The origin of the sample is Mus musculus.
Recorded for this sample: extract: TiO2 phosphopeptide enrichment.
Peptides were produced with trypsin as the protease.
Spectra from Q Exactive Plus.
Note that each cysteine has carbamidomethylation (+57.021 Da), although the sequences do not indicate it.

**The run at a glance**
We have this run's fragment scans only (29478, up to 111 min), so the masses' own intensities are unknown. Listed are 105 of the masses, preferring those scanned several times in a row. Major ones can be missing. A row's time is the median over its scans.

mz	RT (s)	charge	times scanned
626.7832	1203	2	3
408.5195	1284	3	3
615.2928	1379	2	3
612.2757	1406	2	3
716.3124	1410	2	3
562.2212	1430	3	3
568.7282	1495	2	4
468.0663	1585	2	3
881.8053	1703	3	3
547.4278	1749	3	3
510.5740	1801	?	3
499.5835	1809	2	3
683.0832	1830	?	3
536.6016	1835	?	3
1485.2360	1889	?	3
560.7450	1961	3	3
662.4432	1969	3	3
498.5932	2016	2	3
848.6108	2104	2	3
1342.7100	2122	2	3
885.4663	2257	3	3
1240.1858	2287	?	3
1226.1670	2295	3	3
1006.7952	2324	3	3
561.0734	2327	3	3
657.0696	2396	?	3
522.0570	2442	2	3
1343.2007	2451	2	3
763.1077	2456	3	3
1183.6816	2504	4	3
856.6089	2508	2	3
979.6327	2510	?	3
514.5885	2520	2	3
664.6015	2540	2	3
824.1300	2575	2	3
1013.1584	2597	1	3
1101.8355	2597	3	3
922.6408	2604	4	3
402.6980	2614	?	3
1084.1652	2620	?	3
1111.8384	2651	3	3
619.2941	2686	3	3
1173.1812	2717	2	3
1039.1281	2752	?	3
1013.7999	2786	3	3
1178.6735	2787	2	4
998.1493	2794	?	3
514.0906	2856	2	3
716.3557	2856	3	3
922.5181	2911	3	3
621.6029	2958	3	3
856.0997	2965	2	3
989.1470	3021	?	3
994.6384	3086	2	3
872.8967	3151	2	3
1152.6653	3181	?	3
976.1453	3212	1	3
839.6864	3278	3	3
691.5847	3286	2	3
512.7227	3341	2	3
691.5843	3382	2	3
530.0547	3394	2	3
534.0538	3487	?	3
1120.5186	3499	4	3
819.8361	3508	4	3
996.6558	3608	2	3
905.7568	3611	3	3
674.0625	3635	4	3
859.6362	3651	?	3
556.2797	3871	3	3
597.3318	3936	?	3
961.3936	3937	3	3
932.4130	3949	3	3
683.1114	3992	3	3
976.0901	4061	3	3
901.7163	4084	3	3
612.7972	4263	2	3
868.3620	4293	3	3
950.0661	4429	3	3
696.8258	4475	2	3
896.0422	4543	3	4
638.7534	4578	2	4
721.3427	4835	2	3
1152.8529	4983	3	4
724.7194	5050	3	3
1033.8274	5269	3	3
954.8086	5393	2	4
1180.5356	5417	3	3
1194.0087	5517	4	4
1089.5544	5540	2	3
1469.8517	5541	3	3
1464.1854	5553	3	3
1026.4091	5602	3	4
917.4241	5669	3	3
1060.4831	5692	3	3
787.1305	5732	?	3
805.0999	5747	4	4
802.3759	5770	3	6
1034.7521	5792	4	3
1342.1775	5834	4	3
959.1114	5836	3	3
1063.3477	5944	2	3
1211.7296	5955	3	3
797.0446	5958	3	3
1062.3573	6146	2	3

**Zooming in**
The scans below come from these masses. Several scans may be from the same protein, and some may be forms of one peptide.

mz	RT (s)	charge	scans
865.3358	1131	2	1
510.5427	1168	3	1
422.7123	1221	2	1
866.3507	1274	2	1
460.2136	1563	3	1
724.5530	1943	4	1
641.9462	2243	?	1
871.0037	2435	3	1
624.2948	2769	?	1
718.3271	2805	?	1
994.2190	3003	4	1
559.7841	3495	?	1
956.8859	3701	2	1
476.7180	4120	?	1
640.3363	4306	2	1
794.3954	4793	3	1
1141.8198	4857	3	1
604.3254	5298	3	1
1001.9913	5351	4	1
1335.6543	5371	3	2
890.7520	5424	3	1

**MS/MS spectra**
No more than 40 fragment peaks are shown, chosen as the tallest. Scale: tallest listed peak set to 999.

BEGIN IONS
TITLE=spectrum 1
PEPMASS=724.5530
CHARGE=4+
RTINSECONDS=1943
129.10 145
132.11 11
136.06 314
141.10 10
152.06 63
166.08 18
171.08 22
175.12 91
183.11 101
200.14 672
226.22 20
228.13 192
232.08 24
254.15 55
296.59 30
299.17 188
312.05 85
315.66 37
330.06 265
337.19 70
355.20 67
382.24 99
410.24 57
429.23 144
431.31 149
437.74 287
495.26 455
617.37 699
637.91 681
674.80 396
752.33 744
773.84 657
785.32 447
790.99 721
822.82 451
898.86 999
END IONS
Leading candidate: NLAKPGVTS[Phospho]TSDS[Phospho]EDEDDQEGEKKR, 0.30; or NLAKPGVT[Phospho]STSDS[Phospho]EDEDDQEGEKKR, 0.20; or NLAKPGVTST[Phospho]SDS[Phospho]EDEDDQEGEKKR, 0.15; or NLAKPGVTSTS[Phospho]DS[Phospho]EDEDDQEGEKKR, 0.10; or another sequence or form, 0.25
Positional isomers that this scan does not fully resolve.
Protein: PC4 and SFRS1-interacting protein (Psip1, Q99JF8), if the peptide is right
Explained peaks for the first candidate: {"175.12": "y1", "200.14": "a2", "228.13": "b2", "254.15": "b5-NH3^2+", "299.17": "b3", "355.20": "internal-PGVT", "410.24": "b4-NH3", "429.23": "y7-NH3^2+", "431.31": "y3", "437.74": "y7^2+", "495.26": "y8^2+", "617.37": "y5", "674.80": "y11^2+", "773.84": "y13-H3PO4^2+", "822.82": "y13^2+"}

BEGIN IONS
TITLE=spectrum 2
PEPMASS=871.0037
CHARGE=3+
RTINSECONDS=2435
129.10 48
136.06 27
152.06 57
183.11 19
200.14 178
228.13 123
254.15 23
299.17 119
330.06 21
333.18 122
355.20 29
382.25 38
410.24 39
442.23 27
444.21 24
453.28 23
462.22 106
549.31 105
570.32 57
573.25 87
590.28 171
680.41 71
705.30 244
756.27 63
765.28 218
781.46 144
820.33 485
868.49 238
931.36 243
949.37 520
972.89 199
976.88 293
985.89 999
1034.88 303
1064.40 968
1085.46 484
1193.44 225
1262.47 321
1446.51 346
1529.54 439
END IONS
Leading candidate: NLAKPGVTSTS[Phospho]DS[Phospho]EDEDDQEGEK, 0.35; or NLAKPGVTST[Phospho]S[Phospho]DSEDEDDQEGEK, 0.30; or NLAKPGVTST[Phospho]SDS[Phospho]EDEDDQEGEK, 0.20; or NLAKPGVTS[Phospho]TS[Phospho]DSEDEDDQEGEK, 0.05
Positional isomers that this scan does not fully resolve.
Protein: PC4 and SFRS1-interacting protein (Psip1, Q99JF8)
Explained peaks for the first candidate: {"129.10": "y1-H2O", "200.14": "a2", "228.13": "b2", "254.15": "b5-NH3^2+", "299.17": "b3", "333.18": "y3", "355.20": "internal-PGVT", "382.25": "internal-KPGV", "410.24": "b4-NH3", "442.23": "internal-PGVTS", "444.21": "y4-H2O", "462.22": "y4", "573.25": "y5-NH3", "590.28": "y5", "680.41": "b7", "705.30": "y6", "781.46": "b8", "820.33": "y7", "868.49": "b9", "931.36": "y8-H2O", "949.37": "y8", "1064.40": "y9", "1193.44": "y10", "1262.47": "y11-H3PO4"}

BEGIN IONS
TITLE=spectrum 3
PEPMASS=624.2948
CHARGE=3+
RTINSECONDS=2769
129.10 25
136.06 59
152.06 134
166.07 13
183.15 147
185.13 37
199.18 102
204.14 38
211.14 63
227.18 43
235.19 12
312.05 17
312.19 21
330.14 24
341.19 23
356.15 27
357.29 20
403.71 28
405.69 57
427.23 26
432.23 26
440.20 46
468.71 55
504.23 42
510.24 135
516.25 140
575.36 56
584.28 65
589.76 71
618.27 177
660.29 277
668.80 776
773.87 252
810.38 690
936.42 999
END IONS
Leading candidate: LIPITGGNAGS[Phospho]PEDQHGK, 0.99
Protein: Isoform 2 of Protein TASOR (Tasor, Q69ZR9-2) (or a close relative)
Explained peaks: {"129.10": "y1-H2O", "183.15": "internal-IP-CO", "199.18": "a2", "204.14": "y2", "211.14": "internal-IP", "227.18": "b2", "312.19": "internal-PIT", "330.14": "internal-TGGN", "341.19": "y3", "405.69": "y7^2+", "440.20": "y8-H3PO4^2+", "468.71": "y9-H3PO4^2+", "504.23": "y10-H3PO4^2+", "584.28": "y5", "589.76": "y12-H3PO4^2+", "618.27": "y13-H3PO4^2+", "668.80": "y14-H3PO4^2+", "773.87": "y16-H3PO4^2+", "810.38": "y7", "936.42": "y9-H3PO4"}

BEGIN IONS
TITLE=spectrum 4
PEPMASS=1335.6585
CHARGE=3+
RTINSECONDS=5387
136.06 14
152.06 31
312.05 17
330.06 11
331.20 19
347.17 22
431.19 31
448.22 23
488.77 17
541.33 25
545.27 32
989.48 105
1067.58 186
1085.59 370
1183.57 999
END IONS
Leading candidate: QAFTPSSTMMEVFLQEKPPAVATSTAAPPPPSS[Phospho]PLPSK, 0.45; or QAFTPSSTMMEVFLQEKPPAVATSTAAPPPPS[Phospho]SPLPSK, 0.10; or another sequence or form, 0.45
Positional isomers that this scan does not fully resolve.
Protein: Ubiquitin-associated protein 2-like (Ubap2l, Q80X50), if the peptide is right
Explained peaks for the first candidate: {"331.20": "y3", "347.17": "b3", "431.19": "b4-NH3", "448.22": "b4", "541.33": "y5", "545.27": "b5", "989.48": "y9", "1085.59": "y11-H3PO4", "1183.57": "y11"}

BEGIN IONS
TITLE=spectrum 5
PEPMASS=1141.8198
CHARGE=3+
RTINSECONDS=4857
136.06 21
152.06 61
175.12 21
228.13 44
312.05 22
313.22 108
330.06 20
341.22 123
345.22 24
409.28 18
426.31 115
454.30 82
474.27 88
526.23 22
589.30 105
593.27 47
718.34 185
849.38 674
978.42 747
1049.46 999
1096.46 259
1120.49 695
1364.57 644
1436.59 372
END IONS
Leading candidate: LGGLLPAGGENGPEATDVS[Phospho]DEDEAAEMEDEAVR, 0.75; or LGGLLPAGGENGPEAT[Phospho]DVSDEDEAAEMEDEAVR, 0.15
Positional isomers that this scan does not fully resolve.
Protein: 1-phosphatidylinositol 4,5-bisphosphate phosphodiesterase delta-1 (Plcd1, Q8R3B1)
Explained peaks for the first candidate: {"175.12": "y1", "228.13": "b3", "313.22": "a4", "341.22": "b4", "345.22": "y3", "426.31": "a5", "454.30": "b5", "474.27": "y4", "526.23": "internal-PAGGEN", "589.30": "y5", "718.34": "y6", "849.38": "y7", "978.42": "y8", "1049.46": "y9", "1120.49": "y10", "1364.57": "y12", "1436.59": "y28-H3PO4^2+"}

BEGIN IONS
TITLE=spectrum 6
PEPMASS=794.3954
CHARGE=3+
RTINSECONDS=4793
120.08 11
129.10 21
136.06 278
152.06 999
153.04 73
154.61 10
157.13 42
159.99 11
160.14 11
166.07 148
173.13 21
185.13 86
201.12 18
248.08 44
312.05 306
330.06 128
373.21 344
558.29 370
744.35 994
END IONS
Leading candidate: LAAS[Phospho]LGFSVDKLQNIADANPEK, 0.35; or LAASLGFS[Phospho]VDKLQNIADANPEK, 0.25; or another sequence or form, 0.40
Positional isomers that this scan does not fully resolve.
Protein: Lysosomal-trafficking regulator (Lyst, P97412), if the peptide is right
Explained peaks for the first candidate: {"120.08": "Imm-F", "129.10": "y1-H2O", "157.13": "a2", "185.13": "b2", "373.21": "y3", "558.29": "y5", "744.35": "y7"}

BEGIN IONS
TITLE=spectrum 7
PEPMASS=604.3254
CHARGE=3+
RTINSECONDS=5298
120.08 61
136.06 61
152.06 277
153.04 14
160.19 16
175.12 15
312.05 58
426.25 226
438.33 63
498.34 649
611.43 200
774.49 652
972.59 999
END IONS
Leading candidate: SRS[Phospho]LPAFPTYLPLIR, 0.50; or S[Phospho]RSLPAFPTYLPLIR, 0.40
Positional isomers that this scan does not fully resolve.
Protein: Lysosomal-trafficking regulator (Lyst, P97412)
Explained peaks for the first candidate: {"120.08": "Imm-F", "175.12": "y1", "426.25": "b4-H3PO4", "498.34": "y4", "611.43": "y5", "774.49": "y6", "972.59": "y8"}

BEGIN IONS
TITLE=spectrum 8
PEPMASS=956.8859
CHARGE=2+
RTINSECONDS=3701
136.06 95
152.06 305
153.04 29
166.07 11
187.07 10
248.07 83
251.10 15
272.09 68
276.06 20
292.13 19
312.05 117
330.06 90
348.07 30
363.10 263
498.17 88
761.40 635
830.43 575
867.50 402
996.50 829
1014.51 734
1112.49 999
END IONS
Leading candidate: SCDYQFPSS[Phospho]PSTDTLK, 0.80; or SCDYQFPS[Phospho]SPSTDTLK, 0.10
Positional isomers that this scan does not fully resolve.
Protein: Isoform 2 of Protein TASOR (Tasor, Q69ZR9-2)
Explained peaks for the first candidate: {"248.07": "b2", "276.06": "internal-CD", "292.13": "internal-YQ", "363.10": "b3", "761.40": "y7", "830.43": "y8-H3PO4", "1014.51": "y10-H3PO4", "1112.49": "y10"}

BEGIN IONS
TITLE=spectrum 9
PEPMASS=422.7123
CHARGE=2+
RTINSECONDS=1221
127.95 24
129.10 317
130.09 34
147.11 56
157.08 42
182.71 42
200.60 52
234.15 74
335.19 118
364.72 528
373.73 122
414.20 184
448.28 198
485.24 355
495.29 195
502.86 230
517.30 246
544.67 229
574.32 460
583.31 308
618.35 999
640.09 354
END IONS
Leading candidate: KTS[Phospho]LTSK, 0.90; or KT[Phospho]SLTSK, 0.10
Positional isomers that this scan does not fully resolve.
Protein: Ubiquitin-associated protein 2-like (Ubap2l, Q80X50)
Explained peaks for the first candidate: {"129.10": "y1-H2O", "130.09": "y1-NH3", "147.11": "y1", "234.15": "y2", "335.19": "y3", "373.73": "p-H3PO4^2+", "414.20": "p-NH3^2+", "448.28": "y4", "517.30": "y5-H3PO4", "618.35": "y6-H3PO4"}

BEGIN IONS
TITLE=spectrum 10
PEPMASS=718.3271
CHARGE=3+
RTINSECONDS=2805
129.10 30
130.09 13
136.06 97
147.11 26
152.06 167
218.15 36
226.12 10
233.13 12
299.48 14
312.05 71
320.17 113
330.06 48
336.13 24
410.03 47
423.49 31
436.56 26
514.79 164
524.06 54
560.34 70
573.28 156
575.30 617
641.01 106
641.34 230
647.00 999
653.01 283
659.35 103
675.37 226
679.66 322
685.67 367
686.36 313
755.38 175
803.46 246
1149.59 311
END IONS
Leading candidate: RYPSS[Phospho]ISSS[Phospho]PQKDLTQAK, 0.40; or RYPS[Phospho]SISSS[Phospho]PQKDLTQAK, 0.25; or RYPSS[Phospho]ISS[Phospho]SPQKDLTQAK, 0.10; or RYPSS[Phospho]IS[Phospho]SSPQKDLTQAK, 0.05; or another sequence or form, 0.20
Positional isomers that this scan does not fully resolve.
Protein: Ubiquitin-associated protein 2-like (Ubap2l, Q80X50)
Explained peaks for the first candidate: {"129.10": "y1-H2O", "130.09": "y1-NH3", "147.11": "y1", "218.15": "y2", "320.17": "b2", "336.13": "b5^2+", "514.79": "y9^2+", "560.34": "y5", "573.28": "b5-H3PO4", "675.37": "y6", "685.67": "p-H3PO4^3+", "686.36": "b6-H3PO4", "803.46": "y7"}

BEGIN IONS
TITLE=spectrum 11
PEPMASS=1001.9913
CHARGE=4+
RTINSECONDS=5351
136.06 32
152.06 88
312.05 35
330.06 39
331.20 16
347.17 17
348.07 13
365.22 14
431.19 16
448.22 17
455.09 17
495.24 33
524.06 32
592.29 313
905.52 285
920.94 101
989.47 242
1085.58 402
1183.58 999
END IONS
Leading candidate: QAFTPSSTMMEVFLQEKPPAVATSTAAPPPPSS[Phospho]PLPSK, 0.50; or QAFTPSSTMMEVFLQEKPPAVATSTAAPPPPS[Phospho]SPLPSK, 0.10; or another sequence or form, 0.40
Positional isomers that this scan does not fully resolve.
Protein: Ubiquitin-associated protein 2-like (Ubap2l, Q80X50), if the peptide is right
Explained peaks for the first candidate: {"331.20": "y3", "347.17": "b3", "365.22": "internal-PPAV", "431.19": "b4-NH3", "448.22": "b4", "495.24": "y9^2+", "592.29": "y11^2+", "989.47": "y9", "1085.58": "y11-H3PO4", "1183.58": "y11"}

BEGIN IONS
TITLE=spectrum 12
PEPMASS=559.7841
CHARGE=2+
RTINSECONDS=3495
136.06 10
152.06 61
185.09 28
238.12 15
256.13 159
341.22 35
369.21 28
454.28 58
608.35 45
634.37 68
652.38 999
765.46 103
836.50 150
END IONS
Leading candidate: SPALPTPLS[Phospho]R, 0.75; or SPALPT[Phospho]PLSR, 0.15
Positional isomers that this scan does not fully resolve.
Protein: Metal transporter CNNM4 (Cnnm4, Q69ZF7)
Explained peaks for the first candidate: {"185.09": "b2", "238.12": "b3-H2O", "256.13": "b3", "341.22": "a4", "369.21": "b4", "454.28": "y4-H3PO4", "652.38": "y6-H3PO4", "765.46": "y7-H3PO4", "836.50": "y8-H3PO4"}

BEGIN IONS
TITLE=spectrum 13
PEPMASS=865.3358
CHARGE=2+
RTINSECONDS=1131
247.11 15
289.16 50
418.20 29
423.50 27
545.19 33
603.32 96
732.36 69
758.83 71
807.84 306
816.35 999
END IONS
Leading candidate: DGGQTES[Phospho]NEEGKENR, 0.60; or DGGQT[Phospho]ESNEEGKENR, 0.25
Positional isomers that this scan does not fully resolve.
Protein: Ubiquitin-associated protein 2-like (Ubap2l, Q80X50)
Explained peaks for the first candidate: {"289.16": "y2", "418.20": "y3", "603.32": "y5", "732.36": "y6", "758.83": "y14-H3PO4^2+", "816.35": "p-H3PO4^2+"}

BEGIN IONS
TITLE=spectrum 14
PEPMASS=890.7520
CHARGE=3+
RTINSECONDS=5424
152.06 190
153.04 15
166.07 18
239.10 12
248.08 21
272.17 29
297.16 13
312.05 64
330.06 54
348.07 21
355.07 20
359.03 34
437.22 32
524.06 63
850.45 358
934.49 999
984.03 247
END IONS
Leading candidate: S[Phospho]VQS[Phospho]AAVPAPTSQLLSSLEKDEPR, 0.60; or another sequence or form, 0.40
Protein: Msx2-interacting protein (Spen, Q62504), if the peptide is right
Explained peaks: {"272.17": "y2", "297.16": "b3-H3PO4", "850.45": "y15^2+", "934.49": "y17^2+", "984.03": "y18^2+"}

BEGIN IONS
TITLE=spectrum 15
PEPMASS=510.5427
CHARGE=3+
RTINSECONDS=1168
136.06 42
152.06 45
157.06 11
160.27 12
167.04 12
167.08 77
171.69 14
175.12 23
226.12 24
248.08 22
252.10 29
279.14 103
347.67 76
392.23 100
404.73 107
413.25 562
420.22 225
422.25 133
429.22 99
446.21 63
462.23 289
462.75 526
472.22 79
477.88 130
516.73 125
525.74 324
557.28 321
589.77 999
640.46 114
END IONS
Leading candidate: SS[Phospho]PGAGPSDHHSASR, 0.65; or S[Phospho]SPGAGPSDHHSASR, 0.35
Positional isomers that this scan does not fully resolve.
Protein: Lysine-specific demethylase 2A (Kdm2a, P59997)
Explained peaks for the first candidate: {"157.06": "b2-H3PO4", "175.12": "y1", "226.12": "internal-PGA", "279.14": "y5^2+", "347.67": "y6^2+", "420.22": "y4", "477.88": "p-H3PO4^3+", "516.73": "y10-H2O^2+", "525.74": "y10^2+", "557.28": "y5", "589.77": "y12^2+"}

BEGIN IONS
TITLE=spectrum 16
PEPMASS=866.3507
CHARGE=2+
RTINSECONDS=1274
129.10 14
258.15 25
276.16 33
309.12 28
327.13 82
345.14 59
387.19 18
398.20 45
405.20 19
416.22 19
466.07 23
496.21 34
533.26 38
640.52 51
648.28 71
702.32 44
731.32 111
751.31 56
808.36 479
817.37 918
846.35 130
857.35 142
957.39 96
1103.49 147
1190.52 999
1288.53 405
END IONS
Leading candidate: ETNVSKEDT[Phospho]DQEEK, 0.99
Protein: PC4 and SFRS1-interacting protein (Psip1, Q99JF8)
Explained peaks: {"129.10": "y1-H2O", "258.15": "y2-H2O", "276.16": "y2", "327.13": "b3-H2O", "345.14": "b3", "387.19": "y3-H2O", "405.20": "y3", "533.26": "y4", "648.28": "y5", "702.32": "y12-H3PO4^2+", "731.32": "y6-H3PO4", "751.31": "y12^2+", "817.37": "p-H3PO4^2+", "846.35": "y7-H3PO4", "857.35": "p-H2O^2+", "1103.49": "y9-H3PO4", "1190.52": "y10-H3PO4"}

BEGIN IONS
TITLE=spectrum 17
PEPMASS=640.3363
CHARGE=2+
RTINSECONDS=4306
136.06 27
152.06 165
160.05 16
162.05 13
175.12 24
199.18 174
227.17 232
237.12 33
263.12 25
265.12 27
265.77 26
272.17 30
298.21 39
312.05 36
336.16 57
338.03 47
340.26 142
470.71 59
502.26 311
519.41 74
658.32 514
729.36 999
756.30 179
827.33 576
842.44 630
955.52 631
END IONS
Leading candidate: LLLLASS[Phospho]PTER, 0.90; or LLLLAS[Phospho]SPTER, 0.10
Positional isomers that this scan does not fully resolve.
Protein: Rho GTPase-activating protein 29 (Arhgap29, Q8CGF1)
Explained peaks for the first candidate: {"175.12": "y1", "199.18": "a2", "227.17": "b2", "298.21": "internal-LLA", "340.26": "b3", "470.71": "y8^2+", "502.26": "y4", "658.32": "y6-H3PO4", "729.36": "y7-H3PO4", "756.30": "y6", "827.33": "y7", "842.44": "y8-H3PO4", "955.52": "y9-H3PO4"}

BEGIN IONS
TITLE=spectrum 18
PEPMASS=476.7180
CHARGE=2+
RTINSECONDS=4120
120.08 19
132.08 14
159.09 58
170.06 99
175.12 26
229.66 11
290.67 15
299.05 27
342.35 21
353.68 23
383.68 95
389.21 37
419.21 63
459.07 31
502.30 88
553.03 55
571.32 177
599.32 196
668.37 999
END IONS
Leading candidate: WPS[Phospho]LVDR, 0.99
Protein: Lysosomal-trafficking regulator (Lyst, P97412)
Explained peaks: {"159.09": "Imm-W", "175.12": "y1", "383.68": "y6^2+", "389.21": "y3", "502.30": "y4", "571.32": "y5-H3PO4", "668.37": "y6-H3PO4"}

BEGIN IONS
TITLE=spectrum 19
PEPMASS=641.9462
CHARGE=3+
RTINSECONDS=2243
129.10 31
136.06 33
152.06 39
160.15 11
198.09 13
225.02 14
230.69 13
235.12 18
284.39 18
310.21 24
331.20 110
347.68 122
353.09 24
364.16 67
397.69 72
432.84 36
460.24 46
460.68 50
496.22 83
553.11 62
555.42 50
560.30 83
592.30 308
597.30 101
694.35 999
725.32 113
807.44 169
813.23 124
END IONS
Leading candidate: ANS[Phospho]KSEGS[Phospho]PVLPHEPSK, 0.50; or ANSKS[Phospho]EGS[Phospho]PVLPHEPSK, 0.25; or ANS[Phospho]KS[Phospho]EGSPVLPHEPSK, 0.10
Positional isomers that this scan does not fully resolve.
Protein: Traf2 and NCK-interacting protein kinase (Tnik, P83510)
Explained peaks for the first candidate: {"129.10": "y1-H2O", "235.12": "internal-PH", "310.21": "internal-PVL", "331.20": "y3", "347.68": "y6^2+", "353.09": "b3", "364.16": "internal-PHE", "460.24": "y4", "460.68": "b9-H3PO4^2+", "597.30": "y5", "694.35": "y6", "807.44": "y7"}

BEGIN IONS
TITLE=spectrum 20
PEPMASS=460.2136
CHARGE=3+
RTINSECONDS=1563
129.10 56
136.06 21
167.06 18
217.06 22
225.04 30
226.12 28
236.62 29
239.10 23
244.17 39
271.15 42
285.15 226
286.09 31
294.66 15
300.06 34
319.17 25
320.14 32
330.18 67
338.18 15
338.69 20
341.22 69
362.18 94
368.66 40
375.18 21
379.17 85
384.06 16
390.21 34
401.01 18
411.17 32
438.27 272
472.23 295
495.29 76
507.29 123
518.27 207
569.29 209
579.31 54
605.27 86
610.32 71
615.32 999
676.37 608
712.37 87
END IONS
Leading candidate: GPHT[Phospho]PPPPGAAGSR, 0.99
Protein: Protein Noxp20 (Fam114a1, Q9D281)
Explained peaks: {"226.12": "internal-PGA", "236.62": "b5-H3PO4^2+", "285.15": "b6-H3PO4^2+", "319.17": "y3", "375.18": "b4-H3PO4", "390.21": "y4", "472.23": "b5-H3PO4", "518.27": "y6", "569.29": "b6-H3PO4", "615.32": "y7", "712.37": "y8"}

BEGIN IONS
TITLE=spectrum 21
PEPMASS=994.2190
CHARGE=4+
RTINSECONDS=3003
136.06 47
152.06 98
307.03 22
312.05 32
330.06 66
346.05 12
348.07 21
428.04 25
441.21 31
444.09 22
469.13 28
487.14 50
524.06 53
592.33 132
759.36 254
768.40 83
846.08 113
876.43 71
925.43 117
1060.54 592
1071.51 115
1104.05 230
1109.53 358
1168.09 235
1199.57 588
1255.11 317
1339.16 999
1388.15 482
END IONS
Leading candidate: KANSTQEPSQQPASSGASPLSASEGPES[Phospho]PGSSRPSVAGLR, 0.90
Protein: PDZ and LIM domain protein 5 (Pdlim5, Q8CI51)
Explained peaks: {"441.21": "internal-PSQQ", "592.33": "y12^2+", "759.36": "b7", "768.40": "y16-H3PO4^2+", "876.43": "y18-H3PO4^2+", "925.43": "y18^2+", "1060.54": "y22-H3PO4^2+", "1071.51": "b10", "1104.05": "y23-H3PO4^2+", "1109.53": "y22^2+", "1168.09": "y25-H3PO4^2+", "1199.57": "b11", "1255.11": "y27-H3PO4^2+", "1339.16": "y29-H3PO4^2+", "1388.15": "y29^2+"}

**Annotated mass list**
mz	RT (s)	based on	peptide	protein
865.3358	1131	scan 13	DGGQTES[Phospho]NEEGKENR (site uncertain)	Ubap2l
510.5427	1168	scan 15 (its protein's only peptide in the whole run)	SS[Phospho]PGAGPSDHHSASR (site uncertain)	Kdm2a (rests on one peptide)
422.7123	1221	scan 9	KTS[Phospho]LTSK (site uncertain)	Ubap2l
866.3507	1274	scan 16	ETNVSKEDT[Phospho]DQEEK	Psip1
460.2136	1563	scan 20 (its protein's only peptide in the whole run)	GPHT[Phospho]PPPPGAAGSR	Fam114a1 (rests on one peptide)
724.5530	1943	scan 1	NLAKPGVTS[Phospho]TSDS[Phospho]EDEDDQEGEKKR (only a guess)	Psip1, if the peptide is right
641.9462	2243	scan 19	ANS[Phospho]KSEGS[Phospho]PVLPHEPSK (site uncertain)	Tnik
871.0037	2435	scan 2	NLAKPGVTSTS[Phospho]DS[Phospho]EDEDDQEGEK (site uncertain)	Psip1
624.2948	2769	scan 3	LIPITGGNAGS[Phospho]PEDQHGK	Tasor (or a close relative)
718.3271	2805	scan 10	RYPSS[Phospho]ISSS[Phospho]PQKDLTQAK (site uncertain)	Ubap2l
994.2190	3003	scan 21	KANSTQEPSQQPASSGASPLSASEGPES[Phospho]PGSSRPSVAGLR	Pdlim5
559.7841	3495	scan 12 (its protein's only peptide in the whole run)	SPALPTPLS[Phospho]R (site uncertain)	Cnnm4 (rests on one peptide)
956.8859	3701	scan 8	SCDYQFPSS[Phospho]PSTDTLK (site uncertain)	Tasor
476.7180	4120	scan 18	WPS[Phospho]LVDR	Lyst
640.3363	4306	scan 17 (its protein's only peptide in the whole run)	LLLLASS[Phospho]PTER (site uncertain)	Arhgap29 (rests on one peptide)
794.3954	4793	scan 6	LAAS[Phospho]LGFSVDKLQNIADANPEK (only a guess)	Lyst, if the peptide is right
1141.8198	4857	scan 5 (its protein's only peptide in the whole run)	LGGLLPAGGENGPEATDVS[Phospho]DEDEAAEMEDEAVR (site uncertain)	Plcd1 (rests on one peptide)
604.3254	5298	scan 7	SRS[Phospho]LPAFPTYLPLIR (site uncertain)	Lyst
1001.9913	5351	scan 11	QAFTPSSTMMEVFLQEKPPAVATSTAAPPPPSS[Phospho]PLPSK (only a guess)	Ubap2l, if the peptide is right
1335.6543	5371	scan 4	QAFTPSSTMMEVFLQEKPPAVATSTAAPPPPSS[Phospho]PLPSK (only a guess)	Ubap2l, if the peptide is right
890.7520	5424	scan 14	S[Phospho]VQS[Phospho]AAVPAPTSQLLSSLEKDEPR (uncertain)	Spen, if the peptide is right

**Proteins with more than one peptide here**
- Scans 2 and 16: 2 peptides of PC4 and SFRS1-interacting protein (Psip1, Q99JF8). These scans cover residues 114-127 and 262-284 of its 528 residues. Scan 1 may belong here too.
- Scans 3 and 8: 2 peptides of Isoform 2 of Protein TASOR (Tasor, Q69ZR9-2). These scans cover residues 900-917 and 954-969 of its 1498 residues. 1 of the peptides could also come from a close relative.
- Scans 7 and 18: 2 peptides of Lysosomal-trafficking regulator (Lyst, P97412). These scans cover residues 2097-2111 and 2252-2258 of its 3788 residues. Scan 6 may belong here too.
- Scans 9, 10 and 13: 3 peptides of Ubiquitin-associated protein 2-like (Ubap2l, Q80X50). These scans cover residues 110-124, 511-517 and 621-638 of its 1107 residues. Scans 4 and 11 may belong here too.